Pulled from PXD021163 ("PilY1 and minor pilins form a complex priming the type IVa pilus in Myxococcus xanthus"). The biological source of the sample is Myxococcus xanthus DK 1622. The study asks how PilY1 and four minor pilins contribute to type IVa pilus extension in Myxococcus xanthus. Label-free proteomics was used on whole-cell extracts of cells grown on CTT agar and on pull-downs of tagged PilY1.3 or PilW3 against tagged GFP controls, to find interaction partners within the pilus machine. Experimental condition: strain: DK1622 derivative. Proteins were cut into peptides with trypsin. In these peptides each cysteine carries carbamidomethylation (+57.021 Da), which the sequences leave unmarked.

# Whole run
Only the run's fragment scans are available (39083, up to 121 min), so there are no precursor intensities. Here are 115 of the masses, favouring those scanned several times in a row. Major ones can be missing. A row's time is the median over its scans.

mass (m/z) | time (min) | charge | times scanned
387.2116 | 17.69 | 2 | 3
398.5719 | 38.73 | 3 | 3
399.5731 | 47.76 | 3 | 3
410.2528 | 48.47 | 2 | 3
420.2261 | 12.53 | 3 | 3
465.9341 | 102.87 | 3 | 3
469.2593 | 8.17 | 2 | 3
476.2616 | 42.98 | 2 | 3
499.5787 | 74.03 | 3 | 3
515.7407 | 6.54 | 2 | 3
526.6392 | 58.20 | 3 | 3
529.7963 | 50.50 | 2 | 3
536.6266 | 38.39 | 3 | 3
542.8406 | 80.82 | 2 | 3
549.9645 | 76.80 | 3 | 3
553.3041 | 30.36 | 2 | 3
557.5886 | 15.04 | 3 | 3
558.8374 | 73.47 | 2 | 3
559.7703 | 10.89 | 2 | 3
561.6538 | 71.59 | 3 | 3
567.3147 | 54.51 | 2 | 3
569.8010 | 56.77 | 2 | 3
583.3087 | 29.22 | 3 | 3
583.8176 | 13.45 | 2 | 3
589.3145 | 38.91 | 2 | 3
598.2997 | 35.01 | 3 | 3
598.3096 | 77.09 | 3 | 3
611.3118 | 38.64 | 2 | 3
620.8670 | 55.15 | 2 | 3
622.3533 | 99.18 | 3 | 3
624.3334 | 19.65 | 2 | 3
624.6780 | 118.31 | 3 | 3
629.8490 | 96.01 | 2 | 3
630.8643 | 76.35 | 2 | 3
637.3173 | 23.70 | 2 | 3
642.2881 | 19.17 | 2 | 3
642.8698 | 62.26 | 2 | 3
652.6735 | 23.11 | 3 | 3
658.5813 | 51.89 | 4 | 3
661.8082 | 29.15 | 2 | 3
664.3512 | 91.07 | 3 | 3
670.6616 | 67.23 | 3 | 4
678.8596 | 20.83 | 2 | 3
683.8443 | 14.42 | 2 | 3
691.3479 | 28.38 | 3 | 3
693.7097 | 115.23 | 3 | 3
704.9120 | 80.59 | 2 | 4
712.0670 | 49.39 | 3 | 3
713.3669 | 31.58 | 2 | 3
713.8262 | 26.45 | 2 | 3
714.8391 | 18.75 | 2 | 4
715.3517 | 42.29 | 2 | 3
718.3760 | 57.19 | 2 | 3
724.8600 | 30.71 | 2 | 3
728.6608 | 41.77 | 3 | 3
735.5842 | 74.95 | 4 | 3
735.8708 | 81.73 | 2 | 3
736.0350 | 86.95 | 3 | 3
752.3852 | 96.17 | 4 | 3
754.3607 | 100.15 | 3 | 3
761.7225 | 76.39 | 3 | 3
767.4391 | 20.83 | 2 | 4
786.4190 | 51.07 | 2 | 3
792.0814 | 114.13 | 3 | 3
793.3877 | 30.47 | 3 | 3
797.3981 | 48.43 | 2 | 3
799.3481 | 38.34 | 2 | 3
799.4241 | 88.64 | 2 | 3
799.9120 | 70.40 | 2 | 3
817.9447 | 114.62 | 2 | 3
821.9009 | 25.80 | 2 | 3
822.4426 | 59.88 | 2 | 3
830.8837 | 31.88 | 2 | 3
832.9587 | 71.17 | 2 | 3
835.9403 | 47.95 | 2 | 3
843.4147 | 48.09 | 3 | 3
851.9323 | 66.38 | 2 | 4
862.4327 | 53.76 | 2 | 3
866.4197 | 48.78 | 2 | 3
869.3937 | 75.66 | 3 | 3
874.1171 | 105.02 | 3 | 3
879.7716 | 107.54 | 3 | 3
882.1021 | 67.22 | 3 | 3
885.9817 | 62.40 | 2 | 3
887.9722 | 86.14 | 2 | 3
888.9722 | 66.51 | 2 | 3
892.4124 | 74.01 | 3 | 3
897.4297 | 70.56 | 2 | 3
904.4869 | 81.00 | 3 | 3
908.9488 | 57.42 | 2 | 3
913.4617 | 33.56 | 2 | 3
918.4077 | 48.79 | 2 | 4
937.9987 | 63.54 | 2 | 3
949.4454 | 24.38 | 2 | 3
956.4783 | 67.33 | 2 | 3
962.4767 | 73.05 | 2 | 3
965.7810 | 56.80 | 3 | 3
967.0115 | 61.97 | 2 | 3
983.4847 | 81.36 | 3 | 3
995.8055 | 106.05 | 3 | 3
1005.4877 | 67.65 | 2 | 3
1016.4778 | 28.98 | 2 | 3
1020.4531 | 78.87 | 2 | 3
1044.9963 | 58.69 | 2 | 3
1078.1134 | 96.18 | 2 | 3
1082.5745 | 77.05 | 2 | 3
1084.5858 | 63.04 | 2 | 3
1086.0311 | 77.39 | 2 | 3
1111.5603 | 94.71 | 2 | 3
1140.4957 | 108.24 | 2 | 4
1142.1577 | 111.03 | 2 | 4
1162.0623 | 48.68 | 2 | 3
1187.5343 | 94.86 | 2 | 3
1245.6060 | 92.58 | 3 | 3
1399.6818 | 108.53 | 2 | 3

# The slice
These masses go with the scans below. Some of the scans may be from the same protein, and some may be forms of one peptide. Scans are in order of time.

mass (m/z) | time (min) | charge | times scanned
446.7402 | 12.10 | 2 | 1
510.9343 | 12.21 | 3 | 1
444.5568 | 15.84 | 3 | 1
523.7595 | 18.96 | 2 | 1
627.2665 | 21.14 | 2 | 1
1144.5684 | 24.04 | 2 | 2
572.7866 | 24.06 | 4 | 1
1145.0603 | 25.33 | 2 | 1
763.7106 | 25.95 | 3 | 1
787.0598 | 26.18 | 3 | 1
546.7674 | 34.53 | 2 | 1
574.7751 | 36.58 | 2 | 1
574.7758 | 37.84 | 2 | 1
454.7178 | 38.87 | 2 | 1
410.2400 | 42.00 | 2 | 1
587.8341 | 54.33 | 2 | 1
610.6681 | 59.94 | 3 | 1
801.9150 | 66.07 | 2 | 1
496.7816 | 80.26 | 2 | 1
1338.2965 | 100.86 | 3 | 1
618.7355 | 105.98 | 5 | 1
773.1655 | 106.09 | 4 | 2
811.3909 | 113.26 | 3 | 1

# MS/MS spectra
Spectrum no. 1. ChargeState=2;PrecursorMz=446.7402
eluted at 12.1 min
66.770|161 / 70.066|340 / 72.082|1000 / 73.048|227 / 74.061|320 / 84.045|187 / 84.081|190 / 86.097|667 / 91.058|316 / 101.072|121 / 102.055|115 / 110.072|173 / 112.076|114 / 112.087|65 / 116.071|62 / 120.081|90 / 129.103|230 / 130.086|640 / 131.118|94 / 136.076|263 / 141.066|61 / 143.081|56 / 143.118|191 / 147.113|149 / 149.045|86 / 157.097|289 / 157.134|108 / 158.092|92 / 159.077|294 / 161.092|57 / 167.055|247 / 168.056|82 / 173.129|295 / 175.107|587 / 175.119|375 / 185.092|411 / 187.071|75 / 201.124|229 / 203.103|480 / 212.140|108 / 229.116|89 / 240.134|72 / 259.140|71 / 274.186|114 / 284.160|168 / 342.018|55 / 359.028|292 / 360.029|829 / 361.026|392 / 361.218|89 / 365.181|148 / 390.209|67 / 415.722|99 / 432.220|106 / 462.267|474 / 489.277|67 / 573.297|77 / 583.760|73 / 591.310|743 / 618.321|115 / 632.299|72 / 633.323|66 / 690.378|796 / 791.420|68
Peak identities:
ion	m/z
imm(V)	72.082
y6	690.378
y5	591.310
a2	175.107
b2	203.103
y4	462.267
b2-H2O	185.092
y1	175.119
a1	74.061
imm(E-H2O)	84.045
b3-H2O	284.160
imm(E)	102.055
y2	274.186
y1-NH3	158.092
y3	361.218
y5-H2O	573.297
y7	791.420
imm(R-NH3)	112.087
Ranked matches:
  TTVETSVR, probability 0.99
Source protein: Prepilin-type N-terminal cleavage/methylation domain protein (MXAN_1367, Q1DCJ9)

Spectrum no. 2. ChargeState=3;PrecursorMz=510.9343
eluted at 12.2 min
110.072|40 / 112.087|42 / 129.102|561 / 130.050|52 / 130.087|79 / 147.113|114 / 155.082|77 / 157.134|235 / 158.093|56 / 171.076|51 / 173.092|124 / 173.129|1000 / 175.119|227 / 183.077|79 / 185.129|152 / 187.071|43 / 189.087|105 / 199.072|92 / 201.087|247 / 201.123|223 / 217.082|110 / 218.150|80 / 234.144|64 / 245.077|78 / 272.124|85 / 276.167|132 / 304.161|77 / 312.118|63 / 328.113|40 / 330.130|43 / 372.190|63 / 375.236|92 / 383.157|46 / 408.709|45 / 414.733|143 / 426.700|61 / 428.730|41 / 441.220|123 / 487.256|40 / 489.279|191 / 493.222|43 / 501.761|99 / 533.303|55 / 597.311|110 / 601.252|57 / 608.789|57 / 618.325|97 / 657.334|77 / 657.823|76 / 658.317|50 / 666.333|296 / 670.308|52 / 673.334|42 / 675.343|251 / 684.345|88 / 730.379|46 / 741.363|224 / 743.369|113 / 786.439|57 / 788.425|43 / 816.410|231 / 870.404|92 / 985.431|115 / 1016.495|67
Peak identities:
ion	m/z
y11(2+)	666.333
y6	675.343
y1	175.119
y4	489.279
y2	276.167
b6	743.369
y5	618.325
y3	375.236
y6-H2O	657.334
y11-NH3(2+)	657.823
b6(2+)	372.190
y1-NH3	158.093
y6-NH3	658.317
y12(2+)	730.379
y7	788.425
imm(R-NH3)	112.087
b7(2+)	428.730
y12(3+)	487.256
Ranked matches:
  AKEREELGENVTR, probability 0.99
Source protein: Uncharacterized protein (MXAN_3695, Q1D641)
Apparently also in the isolation window: SLESEDEGSGVHER [z=3] - b2 201.123, y2 304.161, y3 441.220, y5 597.311, y6 684.345, y7 741.363, y8 870.404, y9 985.431

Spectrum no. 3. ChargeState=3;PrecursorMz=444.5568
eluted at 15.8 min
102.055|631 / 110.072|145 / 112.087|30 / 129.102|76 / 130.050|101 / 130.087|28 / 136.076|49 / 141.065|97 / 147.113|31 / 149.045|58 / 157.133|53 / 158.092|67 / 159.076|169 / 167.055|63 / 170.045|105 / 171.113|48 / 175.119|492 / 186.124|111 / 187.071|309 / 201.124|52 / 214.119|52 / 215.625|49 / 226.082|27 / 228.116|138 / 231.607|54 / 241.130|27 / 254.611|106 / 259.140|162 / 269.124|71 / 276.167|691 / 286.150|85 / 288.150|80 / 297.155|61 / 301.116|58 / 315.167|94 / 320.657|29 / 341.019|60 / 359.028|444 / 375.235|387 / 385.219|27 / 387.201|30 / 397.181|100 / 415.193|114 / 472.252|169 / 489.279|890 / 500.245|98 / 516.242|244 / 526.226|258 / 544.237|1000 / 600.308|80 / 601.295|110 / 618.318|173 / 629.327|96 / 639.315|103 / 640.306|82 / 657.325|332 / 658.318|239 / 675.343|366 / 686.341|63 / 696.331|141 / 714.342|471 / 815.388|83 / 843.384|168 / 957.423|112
Compared with scan 2, this peptide measures about 199.13 Da lighter. Recurring here: that scan's y1, y2, y3, y4, y5 and y6. Moved by the same mass: scan 2's b6 to 544.237 (b4 here).
Peak identities:
ion	m/z
b4	544.237
y4	489.279
y2	276.167
a1	102.055
y1	175.119
b6	714.342
y3	375.235
y6	675.343
b5	657.325
internal GE	187.071
b4-H2O	526.226
a4	516.242
y6-NH3	658.318
y5	618.318
internal GE-CO	159.076
y4-NH3	472.252
b7	843.384
y2-NH3	259.140
b6-H2O	696.331
b3	415.193
b8	957.423
internal NV-CO	186.124
y5-NH3	601.295
b5-H2O	639.315
b3-H2O	397.181
a5	629.327
internal NVT	315.167
b2	286.150
a7	815.388
y5-H2O	600.308
b2-NH3	269.124
y1-NH3	158.092
internal NVT-H2O	297.155
internal GEN	301.116
internal VT	201.124
internal NV	214.119
internal LG	171.113
imm(R-NH3)	112.087
a3	387.201
Ranked matches:
  EREELGENVTR, probability 0.99
Source protein: Uncharacterized protein (MXAN_3695, Q1D641)

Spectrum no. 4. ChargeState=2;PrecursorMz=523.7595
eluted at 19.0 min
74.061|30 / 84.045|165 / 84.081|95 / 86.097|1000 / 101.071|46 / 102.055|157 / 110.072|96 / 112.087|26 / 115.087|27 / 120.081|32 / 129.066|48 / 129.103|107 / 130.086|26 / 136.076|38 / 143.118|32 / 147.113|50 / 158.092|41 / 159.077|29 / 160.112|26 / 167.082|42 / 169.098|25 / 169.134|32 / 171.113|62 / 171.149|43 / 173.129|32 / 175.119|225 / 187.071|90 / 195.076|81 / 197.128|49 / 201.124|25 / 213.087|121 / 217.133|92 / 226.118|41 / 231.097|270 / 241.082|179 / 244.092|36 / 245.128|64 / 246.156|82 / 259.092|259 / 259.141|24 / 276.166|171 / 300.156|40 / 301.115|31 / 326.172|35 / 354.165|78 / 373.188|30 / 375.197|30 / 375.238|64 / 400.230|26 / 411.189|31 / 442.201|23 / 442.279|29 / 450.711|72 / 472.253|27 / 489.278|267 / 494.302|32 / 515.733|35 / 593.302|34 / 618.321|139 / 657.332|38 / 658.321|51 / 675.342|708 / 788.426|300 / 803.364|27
Relative to scan 3, the neutral mass is about 285.14 Da lighter. The peaks in common include scan 3's y1, y2, y3, y4, y5 and y6. Moved by the same mass: that scan's b4 to 259.092 (b2 here).
Peak identities:
ion	m/z
imm(L/I)	86.097
y6	675.342
y7	788.426
a2	231.097
y4	489.278
b2	259.092
y1	175.119
b2-H2O	241.082
y2	276.166
imm(E-H2O)	84.045
a1	102.055
y5	618.321
internal GE	187.071
b3-H2O	354.165
y3	375.238
internal LG	171.113
y6-NH3	658.321
y1-NH3	158.092
internal ELG	300.156
y6-H2O	657.332
internal EN	244.092
internal LG-CO	143.118
internal VT-CO	173.129
internal GEN	301.115
b4-H2O	411.189
imm(T)	74.061
internal GE-CO	159.077
y4-NH3	472.253
imm(R-NH3)	112.087
internal VT	201.124
y2-NH3	259.141
Ranked matches:
  EELGENVTR, probability 0.99
Source protein: Uncharacterized protein (MXAN_3695, Q1D641)

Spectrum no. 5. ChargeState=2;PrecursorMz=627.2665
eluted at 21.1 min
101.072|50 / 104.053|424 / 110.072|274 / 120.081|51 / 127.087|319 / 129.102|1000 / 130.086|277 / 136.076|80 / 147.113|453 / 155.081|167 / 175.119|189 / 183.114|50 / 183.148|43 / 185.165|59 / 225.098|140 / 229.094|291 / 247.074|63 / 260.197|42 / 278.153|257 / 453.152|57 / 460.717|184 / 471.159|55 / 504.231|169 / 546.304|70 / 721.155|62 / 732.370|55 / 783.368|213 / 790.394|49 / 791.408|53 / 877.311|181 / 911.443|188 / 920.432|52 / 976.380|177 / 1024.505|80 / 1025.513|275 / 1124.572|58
Peak identities:
ion	m/z
y1-H2O	129.102
y1	147.113
imm(M)	104.053
y1-NH3	130.086
imm(H)	110.072
y2	278.153
y6	783.368
y7(2+)	460.717
b7	877.311
b8	976.380
y8(2+)	504.231
internal SH	225.098
imm(Y)	136.076
b2	247.074
b4-H2O	453.152
y7	920.432
imm(Q)	101.072
Ranked matches:
  MDSHYDQVMK, probability 0.99
Source protein: Gamma-glutamylcyclotransferase (MXAN_3680, Q1D656)

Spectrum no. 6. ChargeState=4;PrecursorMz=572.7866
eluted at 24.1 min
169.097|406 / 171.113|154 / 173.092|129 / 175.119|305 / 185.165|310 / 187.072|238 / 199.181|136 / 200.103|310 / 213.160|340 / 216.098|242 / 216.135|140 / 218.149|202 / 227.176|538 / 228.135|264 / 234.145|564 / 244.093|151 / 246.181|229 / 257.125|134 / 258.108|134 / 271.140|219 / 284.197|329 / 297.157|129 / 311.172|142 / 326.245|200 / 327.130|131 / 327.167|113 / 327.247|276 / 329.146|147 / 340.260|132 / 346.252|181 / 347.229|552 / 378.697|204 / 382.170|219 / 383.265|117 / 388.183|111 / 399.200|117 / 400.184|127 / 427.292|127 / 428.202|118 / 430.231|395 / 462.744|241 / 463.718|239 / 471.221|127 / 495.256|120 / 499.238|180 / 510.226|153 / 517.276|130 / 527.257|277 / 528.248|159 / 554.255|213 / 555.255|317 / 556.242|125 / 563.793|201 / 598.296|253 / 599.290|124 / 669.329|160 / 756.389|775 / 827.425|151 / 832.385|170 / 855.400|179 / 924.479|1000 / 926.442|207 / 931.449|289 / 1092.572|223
Peak identities:
ion	m/z
y9	924.479
y7	756.389
y4	430.231
internal GAA	200.103
b6	527.257
b7	598.296
y9(2+)	462.744
y11	1092.572
b4-NH3	382.170
b3	271.140
b11	926.442
y7(2+)	378.697
y2	218.149
b10	855.400
b8	669.329
b6-NH3	510.226
y8	827.425
internal AAGE	329.146
internal QGA	257.125
internal AGE	258.108
internal AQP	297.157
internal PAPTQ	495.256
b4	399.200
internal PTQ	327.167
Ranked matches:
  AAQQGAAAGEAAAQPAPAPTQPDAK, probability 0.99
Source protein: Polyribonucleotide nucleotidyltransferase (pnp, Q1DAM1)

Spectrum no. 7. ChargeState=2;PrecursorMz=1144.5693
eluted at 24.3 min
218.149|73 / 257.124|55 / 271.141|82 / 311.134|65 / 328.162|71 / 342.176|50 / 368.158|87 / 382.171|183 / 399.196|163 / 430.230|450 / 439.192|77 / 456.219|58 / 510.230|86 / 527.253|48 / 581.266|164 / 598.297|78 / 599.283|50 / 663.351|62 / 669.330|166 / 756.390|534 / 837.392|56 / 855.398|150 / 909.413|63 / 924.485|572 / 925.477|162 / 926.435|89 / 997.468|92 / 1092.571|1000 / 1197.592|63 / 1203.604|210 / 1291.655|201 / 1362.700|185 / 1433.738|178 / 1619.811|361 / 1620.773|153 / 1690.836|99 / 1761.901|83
Same neutral mass as scan 6, in a different charge state and at about the same time. Shared peaks include scan 6's b8, b10, b11, y2, y4, y7, y9 and y11.
Peak identities:
ion	m/z
y11	1092.571
y9	924.485
y7	756.390
y4	430.230
y17	1619.811
y12-NH3	1203.604
y13	1291.655
y14	1362.700
b4-NH3	382.171
y15	1433.738
b8	669.330
b7-NH3	581.266
b4	399.196
b10	855.398
y18	1690.836
b12	997.468
b11	926.435
b6-NH3	510.230
y19	1761.901
b3	271.141
b7	598.297
b5-NH3	439.192
y2	218.149
internal AQQ	328.162
b11-NH3	909.413
b5	456.219
b10-H2O	837.392
internal QQ	257.124
internal AAAQ	342.176
b6	527.253
Ranked matches:
  AAQQGAAAGEAAAQPAPAPTQPDAK, probability 0.99
Source protein: Polyribonucleotide nucleotidyltransferase (pnp, Q1DAM1)

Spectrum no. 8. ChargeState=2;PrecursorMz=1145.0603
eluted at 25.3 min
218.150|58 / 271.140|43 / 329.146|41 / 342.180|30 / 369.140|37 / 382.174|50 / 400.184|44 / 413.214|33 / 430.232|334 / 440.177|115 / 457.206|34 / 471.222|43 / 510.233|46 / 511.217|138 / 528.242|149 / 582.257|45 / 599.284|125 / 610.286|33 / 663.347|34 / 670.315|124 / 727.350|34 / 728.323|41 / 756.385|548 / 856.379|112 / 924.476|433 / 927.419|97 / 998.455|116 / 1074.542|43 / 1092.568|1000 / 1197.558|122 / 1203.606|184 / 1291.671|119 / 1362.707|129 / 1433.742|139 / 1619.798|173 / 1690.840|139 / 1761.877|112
Against scan 7, this peptide measures about 0.98 Da heavier. Shared peaks include scan 7's y9, y11, y13, y14, y15, y17, y18 and y19. Moved by the same mass: that scan's b4 to 400.184, b5 to 457.206, b6 to 528.242, b7 to 599.284, b8 to 670.315.
Peak identities:
ion	m/z
y11	1092.568
y7	756.385
y9	924.476
y4	430.232
y12-NH3	1203.606
y17	1619.798
b6	528.242
y18	1690.840
y15	1433.742
b6-NH3	511.217
y14	1362.707
b7	599.284
b8	670.315
b14	1197.558
y13	1291.671
b12	998.455
b5-NH3	440.177
y19	1761.877
b10	856.379
b11	927.419
y2	218.150
b4-H2O	382.174
b6-H2O	510.233
b7-NH3	582.257
b4	400.184
b3	271.140
y11-H2O	1074.542
internal AQQ[Deamidated]	329.146
b9	727.350
b5	457.206
internal PTQPDA	610.286
internal AAAQ	342.180
Ranked matches:
  AAQQ[Deamidated]GAAAGEAAAQPAPAPTQPDAK, probability 0.90
  AAQ[Deamidated]QGAAAGEAAAQPAPAPTQPDAK, probability 0.10
The doubt is over which residue is modified.
Source protein: Polyribonucleotide nucleotidyltransferase (pnp, Q1DAM1)

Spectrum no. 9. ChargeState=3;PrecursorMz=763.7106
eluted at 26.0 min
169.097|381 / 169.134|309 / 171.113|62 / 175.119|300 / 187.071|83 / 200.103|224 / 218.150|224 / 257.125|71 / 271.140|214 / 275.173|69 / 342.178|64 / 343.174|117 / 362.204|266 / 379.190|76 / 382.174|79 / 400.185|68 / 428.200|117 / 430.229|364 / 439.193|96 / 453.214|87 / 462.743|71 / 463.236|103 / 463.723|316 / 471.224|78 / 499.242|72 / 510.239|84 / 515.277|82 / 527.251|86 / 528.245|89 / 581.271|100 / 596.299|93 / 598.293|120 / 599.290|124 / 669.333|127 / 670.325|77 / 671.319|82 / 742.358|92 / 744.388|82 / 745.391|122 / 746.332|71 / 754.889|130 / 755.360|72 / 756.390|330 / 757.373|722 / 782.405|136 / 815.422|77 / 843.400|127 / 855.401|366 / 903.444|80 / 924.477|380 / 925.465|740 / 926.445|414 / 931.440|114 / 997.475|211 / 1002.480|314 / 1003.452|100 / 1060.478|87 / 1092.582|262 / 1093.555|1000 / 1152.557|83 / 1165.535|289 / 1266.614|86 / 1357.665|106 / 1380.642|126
The same neutral mass as scan 8, in a different charge state. A modification may sit on another residue here, which would move the fragments between the two sites. Recurring here: scan 8's b3, y2 and y4.
Peak identities:
ion	m/z
y11	1093.555
y9	925.465
y7	757.373
b11	926.445
internal PA	169.097
b10	855.401
y4	430.229
internal AQ	200.103
y2	218.150
b3	271.140
b12	997.475
b8	669.333
b7	598.293
y9(2+)	463.236
b7-NH3	581.271
b5-NH3	439.193
b6	527.251
b6-NH3	510.239
internal GE	187.071
b4-NH3	382.174
y7(2+)	379.190
internal QQ	257.125
internal AAAQ	342.178
Ranked matches:
  AAQQGAAAGEAAAQPAPAPTQ[Deamidated]PDAK, probability 0.95
Source protein: Polyribonucleotide nucleotidyltransferase (pnp, Q1DAM1)

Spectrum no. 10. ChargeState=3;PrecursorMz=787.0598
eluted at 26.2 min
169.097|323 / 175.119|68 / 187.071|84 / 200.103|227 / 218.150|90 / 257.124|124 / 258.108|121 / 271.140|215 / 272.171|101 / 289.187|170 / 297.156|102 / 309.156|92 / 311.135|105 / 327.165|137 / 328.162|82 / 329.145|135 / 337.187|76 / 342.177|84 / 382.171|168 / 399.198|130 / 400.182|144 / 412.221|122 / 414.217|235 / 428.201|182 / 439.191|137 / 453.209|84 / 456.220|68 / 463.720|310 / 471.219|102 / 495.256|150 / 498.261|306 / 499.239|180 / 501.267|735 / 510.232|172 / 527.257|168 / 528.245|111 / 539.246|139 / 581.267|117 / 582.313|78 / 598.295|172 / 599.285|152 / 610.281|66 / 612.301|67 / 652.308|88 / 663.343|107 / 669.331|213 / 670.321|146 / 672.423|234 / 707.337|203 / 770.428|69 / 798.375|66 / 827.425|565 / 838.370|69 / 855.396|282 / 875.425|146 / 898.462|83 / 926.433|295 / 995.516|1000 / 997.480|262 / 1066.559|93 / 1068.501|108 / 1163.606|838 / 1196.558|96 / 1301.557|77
Relative to scan 7, the neutral mass is about 71.03 Da heavier. The peaks in common include scan 7's b3, b4, b5, b6, b7, b8, b10 and b11. Shifted by that mass: that scan's b12 to 1068.501 (b13 here), y2 to 289.187 (y3 here), y4 to 501.267 (y5 here), y7 to 827.425 (y8 here), y9 to 995.516 (y10 here).
Peak identities:
ion	m/z
y10	995.516
y12	1163.606
y5	501.267
y8	827.425
internal PA	169.097
y10(2+)	498.261
b11	926.433
b10	855.396
y8(2+)	414.217
internal AQ	200.103
b3	271.140
b8	669.331
b6-NH3	510.232
b7	598.295
y3	289.187
b4-NH3	382.171
b6	527.257
internal PAPTQ	495.256
internal PTQPD	539.246
b5-NH3	439.191
internal PTQ	327.165
internal AAGE	329.145
b4	399.198
internal QQ	257.124
internal PDAK	412.221
internal AGE	258.108
b7-NH3	581.267
b13	1068.501
internal AQP	297.156
b14	1196.558
y11	1066.559
internal PTQ-H2O	309.156
y2	218.150
b8-NH3	652.308
internal GE	187.071
internal AAAQ	342.177
y9	898.462
internal AQQ	328.162
internal PAPA	337.187
b10-NH3	838.370
b5	456.220
y6-NH3	612.301
internal PTQPDA	610.281
Ranked matches:
  AAQQGAAAGEAAAQPAPAPTQPDAKA, probability 0.99
Source protein: Polyribonucleotide nucleotidyltransferase (pnp, Q1DAM1)

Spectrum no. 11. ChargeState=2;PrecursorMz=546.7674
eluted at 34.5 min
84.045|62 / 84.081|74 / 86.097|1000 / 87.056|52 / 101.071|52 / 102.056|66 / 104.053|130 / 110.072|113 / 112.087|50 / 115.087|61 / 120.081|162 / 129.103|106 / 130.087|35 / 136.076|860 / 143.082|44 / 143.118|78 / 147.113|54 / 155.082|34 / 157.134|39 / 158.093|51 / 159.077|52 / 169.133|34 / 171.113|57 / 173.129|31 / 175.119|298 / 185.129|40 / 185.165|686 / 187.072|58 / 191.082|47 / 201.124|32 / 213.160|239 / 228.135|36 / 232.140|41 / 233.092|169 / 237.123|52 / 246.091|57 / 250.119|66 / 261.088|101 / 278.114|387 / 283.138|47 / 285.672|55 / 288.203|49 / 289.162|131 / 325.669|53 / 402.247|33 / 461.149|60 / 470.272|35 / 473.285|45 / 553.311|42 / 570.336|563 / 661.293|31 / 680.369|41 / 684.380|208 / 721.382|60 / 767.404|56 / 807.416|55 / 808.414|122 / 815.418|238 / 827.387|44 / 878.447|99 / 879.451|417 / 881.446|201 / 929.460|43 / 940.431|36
Peak identities:
ion	m/z
imm(L/I)	86.097
imm(Y)	136.076
y5	570.336
b2	278.114
y1	175.119
y7	815.418
y6	684.380
imm(M)	104.053
b2-NH3	261.088
a2	250.119
internal NM	246.091
y5(2+)	285.672
imm(N)	87.056
y1-NH3	158.093
imm(R-NH3)	112.087
y2	288.203
internal NPA	283.138
y4	473.285
y8	929.460
y5-NH3	553.311
internal NI	228.135
y3	402.247
Ranked matches:
  YNMNPANIR, probability 0.99
Source protein: Prepilin-type N-terminal cleavage/methylation domain protein (MXAN_1367, Q1DCJ9)

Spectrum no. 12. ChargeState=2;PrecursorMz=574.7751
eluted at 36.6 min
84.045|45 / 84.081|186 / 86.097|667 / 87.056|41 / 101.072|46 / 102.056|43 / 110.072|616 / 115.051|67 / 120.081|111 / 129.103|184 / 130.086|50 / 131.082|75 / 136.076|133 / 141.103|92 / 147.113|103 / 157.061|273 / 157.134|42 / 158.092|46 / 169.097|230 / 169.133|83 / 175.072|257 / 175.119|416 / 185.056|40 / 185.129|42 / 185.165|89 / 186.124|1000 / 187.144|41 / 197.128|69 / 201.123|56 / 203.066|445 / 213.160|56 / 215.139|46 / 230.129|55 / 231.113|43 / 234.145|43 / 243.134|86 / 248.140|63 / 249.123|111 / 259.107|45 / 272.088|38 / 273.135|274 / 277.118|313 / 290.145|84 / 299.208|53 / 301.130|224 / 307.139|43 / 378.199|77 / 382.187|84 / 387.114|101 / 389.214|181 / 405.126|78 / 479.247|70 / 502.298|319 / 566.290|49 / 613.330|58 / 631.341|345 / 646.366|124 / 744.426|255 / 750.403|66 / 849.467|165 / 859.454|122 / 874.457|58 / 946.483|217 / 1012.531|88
Peak identities:
ion	m/z
imm(L/I)	86.097
b2	203.066
y1	175.119
y5	631.341
y4	502.298
a2	175.072
y6	744.426
y8	946.483
y3	389.214
y7	859.454
b4-H2O	387.114
y2	290.145
b4	405.126
y5-H2O	613.330
y1-NH3	158.092
imm(E-H2O)	84.045
imm(E)	102.056
b2-H2O	185.056
b3-H2O	272.088
Ranked matches:
  SN[Deamidated]SDLEIVDR, probability 0.98
Source protein: Uncharacterized protein (MXAN_3695, Q1D641)

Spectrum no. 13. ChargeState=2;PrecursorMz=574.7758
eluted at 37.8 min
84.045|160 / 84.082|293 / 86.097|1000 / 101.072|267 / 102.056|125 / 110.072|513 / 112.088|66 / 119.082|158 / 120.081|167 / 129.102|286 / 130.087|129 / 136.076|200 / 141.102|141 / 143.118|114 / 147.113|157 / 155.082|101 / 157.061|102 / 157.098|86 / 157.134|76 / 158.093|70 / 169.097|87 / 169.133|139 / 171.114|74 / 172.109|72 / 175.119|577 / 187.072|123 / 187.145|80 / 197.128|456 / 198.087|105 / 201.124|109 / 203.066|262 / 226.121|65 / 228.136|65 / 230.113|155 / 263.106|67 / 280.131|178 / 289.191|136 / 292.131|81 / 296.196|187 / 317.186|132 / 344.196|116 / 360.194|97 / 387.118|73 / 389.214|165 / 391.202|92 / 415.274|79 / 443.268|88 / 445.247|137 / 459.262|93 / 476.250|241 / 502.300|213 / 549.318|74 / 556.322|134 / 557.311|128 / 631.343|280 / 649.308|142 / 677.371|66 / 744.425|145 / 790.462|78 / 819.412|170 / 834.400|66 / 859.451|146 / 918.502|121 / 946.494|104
The same precursor as scan 12. Recurring here: that scan's b2, y1, y3, y4, y5, y6, y7 and y8.
Peak identities:
ion	m/z
imm(L/I)	86.097
y1	175.119
y5	631.343
b2	203.066
y4	502.300
y3	389.214
imm(E-H2O)	84.045
y7	859.451
y6	744.425
imm(E)	102.056
y8	946.494
b4-H2O	387.118
y1-NH3	158.093
imm(R-NH3)	112.088
Ranked matches:
  SN[Deamidated]SDLEIVDR, probability 0.98
Source protein: Uncharacterized protein (MXAN_3695, Q1D641)

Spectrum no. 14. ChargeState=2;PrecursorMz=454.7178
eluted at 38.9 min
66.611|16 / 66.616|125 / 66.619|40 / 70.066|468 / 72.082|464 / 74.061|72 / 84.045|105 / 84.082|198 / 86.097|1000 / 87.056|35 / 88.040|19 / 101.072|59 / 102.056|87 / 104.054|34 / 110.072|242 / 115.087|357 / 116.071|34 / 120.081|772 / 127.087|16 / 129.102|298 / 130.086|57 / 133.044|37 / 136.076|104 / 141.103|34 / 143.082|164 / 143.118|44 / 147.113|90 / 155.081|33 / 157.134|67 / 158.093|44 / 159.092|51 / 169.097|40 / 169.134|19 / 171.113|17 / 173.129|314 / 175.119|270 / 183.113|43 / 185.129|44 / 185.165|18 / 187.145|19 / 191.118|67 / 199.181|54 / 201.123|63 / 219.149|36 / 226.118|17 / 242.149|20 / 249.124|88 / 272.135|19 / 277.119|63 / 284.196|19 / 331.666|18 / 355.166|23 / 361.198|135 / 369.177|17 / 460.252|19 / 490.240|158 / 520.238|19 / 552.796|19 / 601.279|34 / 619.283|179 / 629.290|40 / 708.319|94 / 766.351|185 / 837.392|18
Peak identities:
ion	m/z
imm(F)	120.081
a2	115.087
y1	175.119
y5	766.351
y4	619.283
b2	143.082
y3	490.240
y2	361.198
imm(E-H2O)	84.045
imm(E)	102.056
imm(W)	159.092
y1-NH3	158.093
y6	837.392
Ranked matches:
  AAFEEWR, probability 0.99
Source protein: Gamma-glutamylcyclotransferase (MXAN_3680, Q1D656)

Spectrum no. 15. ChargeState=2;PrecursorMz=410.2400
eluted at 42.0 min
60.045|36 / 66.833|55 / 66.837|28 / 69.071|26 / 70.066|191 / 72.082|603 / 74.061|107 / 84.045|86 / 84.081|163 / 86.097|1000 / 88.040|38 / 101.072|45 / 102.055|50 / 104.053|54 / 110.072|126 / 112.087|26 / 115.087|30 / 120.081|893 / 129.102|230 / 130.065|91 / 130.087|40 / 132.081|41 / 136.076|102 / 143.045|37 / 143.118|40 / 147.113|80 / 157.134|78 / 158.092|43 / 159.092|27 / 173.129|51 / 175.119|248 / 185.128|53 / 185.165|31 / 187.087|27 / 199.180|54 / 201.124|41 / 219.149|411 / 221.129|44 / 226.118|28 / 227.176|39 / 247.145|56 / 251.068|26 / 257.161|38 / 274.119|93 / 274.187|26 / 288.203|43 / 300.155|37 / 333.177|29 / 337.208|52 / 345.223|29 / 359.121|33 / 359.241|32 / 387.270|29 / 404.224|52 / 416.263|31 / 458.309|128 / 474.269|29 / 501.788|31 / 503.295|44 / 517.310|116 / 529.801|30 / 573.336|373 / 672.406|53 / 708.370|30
Peak identities:
ion	m/z
imm(L/I)	86.097
imm(F)	120.081
imm(V)	72.082
a2	219.149
y5	573.336
y1	175.119
y4	458.309
internal AL-CO	157.134
b2	247.145
y6	672.406
internal AL	185.128
y1-NH3	158.092
y2-NH3	257.161
imm(D)	88.040
internal DAL	300.155
y3	387.270
y2	274.187
imm(R-NH3)	112.087
Ranked matches:
  FVDALVR, probability 0.99
Source protein: Gamma-glutamylcyclotransferase (MXAN_3680, Q1D656)

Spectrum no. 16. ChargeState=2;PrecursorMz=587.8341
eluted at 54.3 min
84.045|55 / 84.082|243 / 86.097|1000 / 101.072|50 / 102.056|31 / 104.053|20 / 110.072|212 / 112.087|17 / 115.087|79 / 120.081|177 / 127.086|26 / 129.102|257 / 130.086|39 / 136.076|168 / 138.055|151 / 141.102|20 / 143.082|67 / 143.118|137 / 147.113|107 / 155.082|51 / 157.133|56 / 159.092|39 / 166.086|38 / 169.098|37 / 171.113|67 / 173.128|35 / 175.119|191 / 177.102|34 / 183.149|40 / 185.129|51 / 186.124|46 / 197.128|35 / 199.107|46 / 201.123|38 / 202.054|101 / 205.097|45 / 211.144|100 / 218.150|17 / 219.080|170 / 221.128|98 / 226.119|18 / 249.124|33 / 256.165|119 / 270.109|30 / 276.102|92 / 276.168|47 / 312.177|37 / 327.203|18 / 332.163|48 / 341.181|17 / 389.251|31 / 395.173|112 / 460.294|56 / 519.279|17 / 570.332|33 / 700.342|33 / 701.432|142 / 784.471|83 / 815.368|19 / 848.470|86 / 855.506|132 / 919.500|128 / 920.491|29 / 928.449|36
Peak identities:
ion	m/z
imm(L/I)	86.097
y1	175.119
y6	701.432
y8-CH4SO	855.506
y8	919.500
b3	256.165
y7	848.470
y7-CH4SO	784.471
a2	115.087
b2	143.082
y4	460.294
imm(Q-NH3)	84.045
imm(Q)	101.072
internal IAM[Oxidation]	332.163
y2	276.168
y5-H2O	570.332
y3	389.251
imm(M)	104.053
b4	327.203
imm(R-NH3)	112.087
Ranked matches:
  AAIAM[Oxidation]IQALTR, probability 0.99
Source protein: Polyribonucleotide nucleotidyltransferase (pnp, Q1DAM1)

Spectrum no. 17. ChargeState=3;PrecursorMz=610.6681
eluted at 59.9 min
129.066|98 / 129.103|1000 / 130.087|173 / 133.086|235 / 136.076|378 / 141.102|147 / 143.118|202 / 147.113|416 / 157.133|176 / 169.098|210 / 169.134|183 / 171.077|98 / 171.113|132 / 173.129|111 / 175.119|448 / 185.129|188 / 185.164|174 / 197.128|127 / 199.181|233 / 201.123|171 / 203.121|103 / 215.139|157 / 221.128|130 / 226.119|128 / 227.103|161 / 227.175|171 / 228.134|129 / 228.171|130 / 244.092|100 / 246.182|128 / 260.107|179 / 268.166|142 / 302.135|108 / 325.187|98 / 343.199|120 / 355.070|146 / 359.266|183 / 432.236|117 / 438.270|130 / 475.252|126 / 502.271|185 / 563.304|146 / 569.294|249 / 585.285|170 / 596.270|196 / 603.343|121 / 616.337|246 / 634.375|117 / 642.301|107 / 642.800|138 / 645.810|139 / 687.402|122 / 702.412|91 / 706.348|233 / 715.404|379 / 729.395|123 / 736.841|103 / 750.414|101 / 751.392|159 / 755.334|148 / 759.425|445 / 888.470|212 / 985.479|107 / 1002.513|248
Peak identities:
ion	m/z
y1-H2O	129.103
y7	759.425
y1	147.113
b7	715.404
y9	1002.513
b6	616.337
y8	888.470
y3	359.266
y1-NH3	130.087
b2	228.171
y2	246.182
a7	687.402
internal VSD	302.135
y9-NH3	985.479
y6	702.412
Ranked matches:
  VKSVSDVLNEGDEVLVK, probability 0.99
Source protein: Polyribonucleotide nucleotidyltransferase (pnp, Q1DAM1)

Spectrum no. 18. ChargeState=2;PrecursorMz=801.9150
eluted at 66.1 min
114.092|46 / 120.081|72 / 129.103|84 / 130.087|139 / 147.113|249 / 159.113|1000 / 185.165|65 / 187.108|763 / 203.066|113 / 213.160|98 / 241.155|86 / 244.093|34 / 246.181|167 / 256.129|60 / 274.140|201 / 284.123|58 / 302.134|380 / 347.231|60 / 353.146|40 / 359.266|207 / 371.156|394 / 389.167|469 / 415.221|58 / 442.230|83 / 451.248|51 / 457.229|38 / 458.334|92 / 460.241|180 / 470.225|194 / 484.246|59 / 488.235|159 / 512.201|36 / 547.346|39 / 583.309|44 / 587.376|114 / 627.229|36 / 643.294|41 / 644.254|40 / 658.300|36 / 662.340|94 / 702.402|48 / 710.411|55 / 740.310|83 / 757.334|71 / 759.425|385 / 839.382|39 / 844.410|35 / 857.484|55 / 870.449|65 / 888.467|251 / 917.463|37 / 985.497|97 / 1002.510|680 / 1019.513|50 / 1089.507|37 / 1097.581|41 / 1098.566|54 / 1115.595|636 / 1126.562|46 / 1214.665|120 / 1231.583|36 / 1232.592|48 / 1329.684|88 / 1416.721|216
Against scan 17, the neutral mass is about 227.17 Da lighter. Recurring here: that scan's y1, y2, y3, y6, y7, y8 and y9. Moved by the same mass: scan 17's b6 to 389.167 (b4 here), b7 to 488.235 (b5 here).
Peak identities:
ion	m/z
a2	159.113
b2	187.108
y9	1002.510
y10	1115.595
b4	389.167
b4-H2O	371.156
y7	759.425
internal VSD	302.134
y8	888.467
y1	147.113
y13	1416.721
y3	359.266
b3	274.140
b5-H2O	470.225
a5	460.241
y2	246.181
b5	488.235
y1-NH3	130.087
y11	1214.665
y5	587.376
internal SD	203.066
internal VL	213.160
y4	458.334
y12	1329.684
y1-H2O	129.103
internal DVLN	442.230
internal VL-CO	185.165
y8-H2O	870.449
b3-H2O	256.129
internal SDVL	415.221
internal VSD-H2O	284.123
y10-NH3	1098.566
y6	702.402
b6-H2O	583.309
y10-H2O	1097.581
internal DEVL	457.229
b8	844.410
internal NE	244.093
Ranked matches:
  SVSDVLNEGDEVLVK, probability 0.99
Source protein: Polyribonucleotide nucleotidyltransferase (pnp, Q1DAM1)
Apparently also in the isolation window: FFRPNPTGDGTTEQFYTVSIK [z=3] - y3 347.231, b3 451.248, y5 547.346, b5 662.340, y6 710.411, b8 917.463, b10 1089.507

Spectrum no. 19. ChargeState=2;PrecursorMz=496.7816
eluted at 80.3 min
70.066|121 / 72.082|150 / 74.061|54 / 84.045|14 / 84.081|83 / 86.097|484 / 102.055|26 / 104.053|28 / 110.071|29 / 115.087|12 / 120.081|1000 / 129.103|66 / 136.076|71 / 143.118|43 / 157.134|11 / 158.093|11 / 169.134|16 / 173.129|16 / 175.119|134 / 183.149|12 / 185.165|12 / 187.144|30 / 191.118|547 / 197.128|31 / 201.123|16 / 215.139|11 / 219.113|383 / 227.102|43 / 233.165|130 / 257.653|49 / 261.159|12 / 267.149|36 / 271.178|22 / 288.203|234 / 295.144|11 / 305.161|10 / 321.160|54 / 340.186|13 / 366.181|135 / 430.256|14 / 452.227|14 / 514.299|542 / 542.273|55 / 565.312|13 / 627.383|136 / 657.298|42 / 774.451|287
Peak identities:
ion	m/z
imm(F)	120.081
a2	191.118
y4	514.299
imm(L/I)	86.097
b2	219.113
y6	774.451
y2	288.203
y5	627.383
b3	366.181
y1	175.119
internal FI-CO	233.165
imm(P)	70.066
y4(2+)	257.653
internal PE	227.102
internal FF-CO	267.149
imm(E)	102.055
y2-NH3	271.178
imm(E-H2O)	84.045
internal IPE	340.186
internal FI	261.159
y1-NH3	158.093
internal FF	295.144
Ranked matches:
  AFFIPELR, probability 0.99
Source protein: Prepilin-type N-terminal cleavage/methylation domain protein (MXAN_1367, Q1DCJ9)

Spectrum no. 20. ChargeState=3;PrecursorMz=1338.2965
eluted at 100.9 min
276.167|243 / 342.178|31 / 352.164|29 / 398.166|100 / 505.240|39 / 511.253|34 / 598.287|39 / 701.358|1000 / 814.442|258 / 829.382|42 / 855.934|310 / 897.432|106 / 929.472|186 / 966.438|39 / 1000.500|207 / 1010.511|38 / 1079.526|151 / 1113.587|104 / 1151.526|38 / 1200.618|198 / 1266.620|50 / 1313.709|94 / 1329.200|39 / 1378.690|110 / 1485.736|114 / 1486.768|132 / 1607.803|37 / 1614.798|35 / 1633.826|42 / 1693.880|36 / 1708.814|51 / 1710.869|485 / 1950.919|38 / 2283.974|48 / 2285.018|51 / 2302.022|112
Peak identities:
ion	m/z
y6	701.358
y17	1710.869
y17(2+)	855.934
y7	814.442
y2	276.167
y9	1000.500
y11	1200.618
y8	929.472
b10	1079.526
y14	1485.736
b21	2302.022
b12	1378.690
y10	1113.587
internal PGAGD	398.166
y12	1313.709
b15	1708.814
b21-NH3	2285.018
b21-H2O	2283.974
b8	829.382
y4	505.240
b9	966.438
b21(2+)	1151.526
internal PGAGDL	511.253
b4	342.178
Ranked matches:
  VAGNCDVLHLWLSNESSCTGTPGAGDLSLADIPVNDTR as its M+1 isotope, probability 0.90
Source protein: Fibronectin type III domain protein (MXAN_2561, Q1D993)

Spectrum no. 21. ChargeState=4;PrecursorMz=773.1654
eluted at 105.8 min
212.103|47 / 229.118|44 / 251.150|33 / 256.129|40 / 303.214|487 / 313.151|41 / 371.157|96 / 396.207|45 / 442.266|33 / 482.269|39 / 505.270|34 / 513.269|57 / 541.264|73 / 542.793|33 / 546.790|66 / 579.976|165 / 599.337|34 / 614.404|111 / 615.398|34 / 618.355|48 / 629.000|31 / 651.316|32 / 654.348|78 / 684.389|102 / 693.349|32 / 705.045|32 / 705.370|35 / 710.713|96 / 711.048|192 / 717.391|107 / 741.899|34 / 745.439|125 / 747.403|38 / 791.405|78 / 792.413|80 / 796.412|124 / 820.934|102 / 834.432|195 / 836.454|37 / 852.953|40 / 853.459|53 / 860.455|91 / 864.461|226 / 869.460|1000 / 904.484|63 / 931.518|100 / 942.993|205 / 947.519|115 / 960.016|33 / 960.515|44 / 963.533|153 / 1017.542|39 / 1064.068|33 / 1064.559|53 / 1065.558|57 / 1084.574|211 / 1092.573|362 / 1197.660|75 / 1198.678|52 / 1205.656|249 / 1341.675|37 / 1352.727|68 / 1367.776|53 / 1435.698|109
Peak identities:
ion	m/z
y16(2+)	869.460
y2	303.214
b10	1092.573
b11	1205.656
b8	864.461
y9	1084.574
y17(2+)	942.993
y7	834.432
y16(3+)	579.976
b9	963.533
y8	947.519
b7	717.391
y15(2+)	820.934
y12(2+)	684.389
internal PGTD	371.157
y16-H2O(2+)	860.455
y10	1197.660
internal PGTDGL	541.264
b12	1352.727
b10(2+)	546.790
y12	1367.776
y5	618.355
internal VE	229.118
internal PGT	256.129
b9(2+)	482.269
y6	747.403
y13(2+)	741.899
y4	505.270
y10(2+)	599.337
y19(2+)	1064.068
b4	442.266
y9(2+)	542.793
internal IH	251.150
y17(3+)	629.000
Ranked matches:
  KIAEFGAFVELFPGTDGLIHISELSDKR, probability 0.99
Source protein: Polyribonucleotide nucleotidyltransferase (pnp, Q1DAM1)

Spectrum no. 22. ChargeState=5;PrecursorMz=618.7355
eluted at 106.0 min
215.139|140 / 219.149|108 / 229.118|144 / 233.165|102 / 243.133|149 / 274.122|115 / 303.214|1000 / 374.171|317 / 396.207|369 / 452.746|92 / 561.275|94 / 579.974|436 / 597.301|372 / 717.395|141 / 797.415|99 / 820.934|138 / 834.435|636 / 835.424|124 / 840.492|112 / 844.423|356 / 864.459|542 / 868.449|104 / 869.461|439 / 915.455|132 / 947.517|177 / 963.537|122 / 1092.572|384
The same neutral mass as scan 21, in a different charge state and at about the same time. The peaks in common include that scan's b9, b10, y2, y7, y8, y15(2+), y16(2+) and y16(3+).
Peak identities:
ion	m/z
y2	303.214
y7	834.435
b8	864.459
y16(2+)	869.461
y16(3+)	579.974
b10	1092.572
y8	947.517
internal EL	243.133
internal VE	229.118
b7	717.395
internal EL-CO	215.139
y15(2+)	820.934
b9	963.537
Ranked matches:
  KIAEFGAFVELFPGTDGLIHISELSDKR, probability 0.90
Source protein: Polyribonucleotide nucleotidyltransferase (pnp, Q1DAM1)

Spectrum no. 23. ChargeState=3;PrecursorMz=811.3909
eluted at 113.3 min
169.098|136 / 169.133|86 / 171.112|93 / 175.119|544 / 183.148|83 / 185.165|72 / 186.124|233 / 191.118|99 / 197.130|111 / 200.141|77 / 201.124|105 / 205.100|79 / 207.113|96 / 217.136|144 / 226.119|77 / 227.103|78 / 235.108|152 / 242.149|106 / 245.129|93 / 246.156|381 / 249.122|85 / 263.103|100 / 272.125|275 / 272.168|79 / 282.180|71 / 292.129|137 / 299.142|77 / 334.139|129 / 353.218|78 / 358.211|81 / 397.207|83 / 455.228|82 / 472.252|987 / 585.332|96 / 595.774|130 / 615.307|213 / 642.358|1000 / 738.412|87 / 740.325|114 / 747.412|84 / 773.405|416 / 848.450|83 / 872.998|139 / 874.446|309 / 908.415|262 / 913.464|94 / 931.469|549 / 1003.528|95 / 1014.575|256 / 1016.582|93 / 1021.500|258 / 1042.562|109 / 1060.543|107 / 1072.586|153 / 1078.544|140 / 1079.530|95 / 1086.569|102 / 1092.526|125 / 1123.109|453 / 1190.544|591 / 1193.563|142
Peak identities:
ion	m/z
y6	642.358
y4	472.252
y9	931.469
y1	175.119
y7	773.405
y2	246.156
y8	874.446
b9	908.415
b10	1021.500
b2	235.108
y11	1193.563
y10	1078.544
b3	292.129
internal PA	169.098
internal AFD	334.139
b7	740.325
internal FD	263.103
a2	207.113
y5	585.332
y9-H2O	913.464
internal GL	171.112
internal LDPA	397.207
y4-NH3	455.228
internal PAIA	353.218
internal PE	227.103
internal PAI	282.180
Ranked matches:
  YAGYGLDPAIAFDFGTMGLPEAR, probability 0.99
Source protein: Prepilin-type N-terminal cleavage/methylation domain protein (MXAN_1367, Q1DCJ9)

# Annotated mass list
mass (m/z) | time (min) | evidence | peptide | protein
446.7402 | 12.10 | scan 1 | TTVETSVR | Prepilin-type N-terminal cleavage/methylation domain protein (Q1DCJ9)
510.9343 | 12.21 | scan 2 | AKEREELGENVTR | Uncharacterized protein (Q1D641)
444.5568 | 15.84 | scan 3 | EREELGENVTR | Uncharacterized protein (Q1D641)
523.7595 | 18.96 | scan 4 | EELGENVTR | Uncharacterized protein (Q1D641)
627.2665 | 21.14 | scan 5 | MDSHYDQVMK | Gamma-glutamylcyclotransferase (Q1D656)
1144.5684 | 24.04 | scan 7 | AAQQGAAAGEAAAQPAPAPTQPDAK | pnp
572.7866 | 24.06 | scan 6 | AAQQGAAAGEAAAQPAPAPTQPDAK | pnp
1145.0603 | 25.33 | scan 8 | AAQQ[Deamidated]GAAAGEAAAQPAPAPTQPDAK (site uncertain) | pnp
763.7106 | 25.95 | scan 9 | AAQQGAAAGEAAAQPAPAPTQ[Deamidated]PDAK | pnp
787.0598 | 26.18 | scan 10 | AAQQGAAAGEAAAQPAPAPTQPDAKA | pnp
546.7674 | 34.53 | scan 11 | YNMNPANIR | Prepilin-type N-terminal cleavage/methylation domain protein (Q1DCJ9)
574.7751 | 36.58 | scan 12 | SN[Deamidated]SDLEIVDR | Uncharacterized protein (Q1D641)
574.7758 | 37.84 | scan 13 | SN[Deamidated]SDLEIVDR | Uncharacterized protein (Q1D641)
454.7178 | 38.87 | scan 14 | AAFEEWR | Gamma-glutamylcyclotransferase (Q1D656)
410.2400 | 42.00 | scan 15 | FVDALVR | Gamma-glutamylcyclotransferase (Q1D656)
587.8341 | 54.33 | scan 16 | AAIAM[Oxidation]IQALTR | pnp
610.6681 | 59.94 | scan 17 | VKSVSDVLNEGDEVLVK | pnp
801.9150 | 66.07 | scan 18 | SVSDVLNEGDEVLVK | pnp
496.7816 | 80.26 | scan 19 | AFFIPELR | Prepilin-type N-terminal cleavage/methylation domain protein (Q1DCJ9)
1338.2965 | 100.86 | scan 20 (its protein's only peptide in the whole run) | VAGNCDVLHLWLSNESSCTGTPGAGDLSLADIPVNDTR as its M+1 isotope | Fibronectin type III domain protein (Q1D993) (rests on one peptide)
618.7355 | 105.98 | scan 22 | KIAEFGAFVELFPGTDGLIHISELSDKR | pnp
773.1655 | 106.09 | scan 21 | KIAEFGAFVELFPGTDGLIHISELSDKR | pnp
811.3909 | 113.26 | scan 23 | YAGYGLDPAIAFDFGTMGLPEAR | Prepilin-type N-terminal cleavage/methylation domain protein (Q1DCJ9)

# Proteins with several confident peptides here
- Scans 1, 11, 19 and 23: 4 peptides of Prepilin-type N-terminal cleavage/methylation domain protein (MXAN_1367, Q1DCJ9). These scans cover residues 68-90, 311-319, 359-366 and 374-381 of its 395 residues.
- Scans 2, 3, 4, 12 and 13: 4 peptides of Uncharacterized protein (MXAN_3695, Q1D641). These scans cover residues 13-25 and 29-38 of its 69 residues.
- Scans 5, 14 and 15: 3 peptides of Gamma-glutamylcyclotransferase (MXAN_3680, Q1D656). These scans cover residues 1-10, 33-39 and 148-154 of its 173 residues.
- Scans 6, 7, 8, 9, 10, 16, 17, 18, 21 and 22: 6 peptides of Polyribonucleotide nucleotidyltransferase (pnp, Q1DAM1). These scans cover residues 607-617, 631-675 and 697-722 of its 722 residues.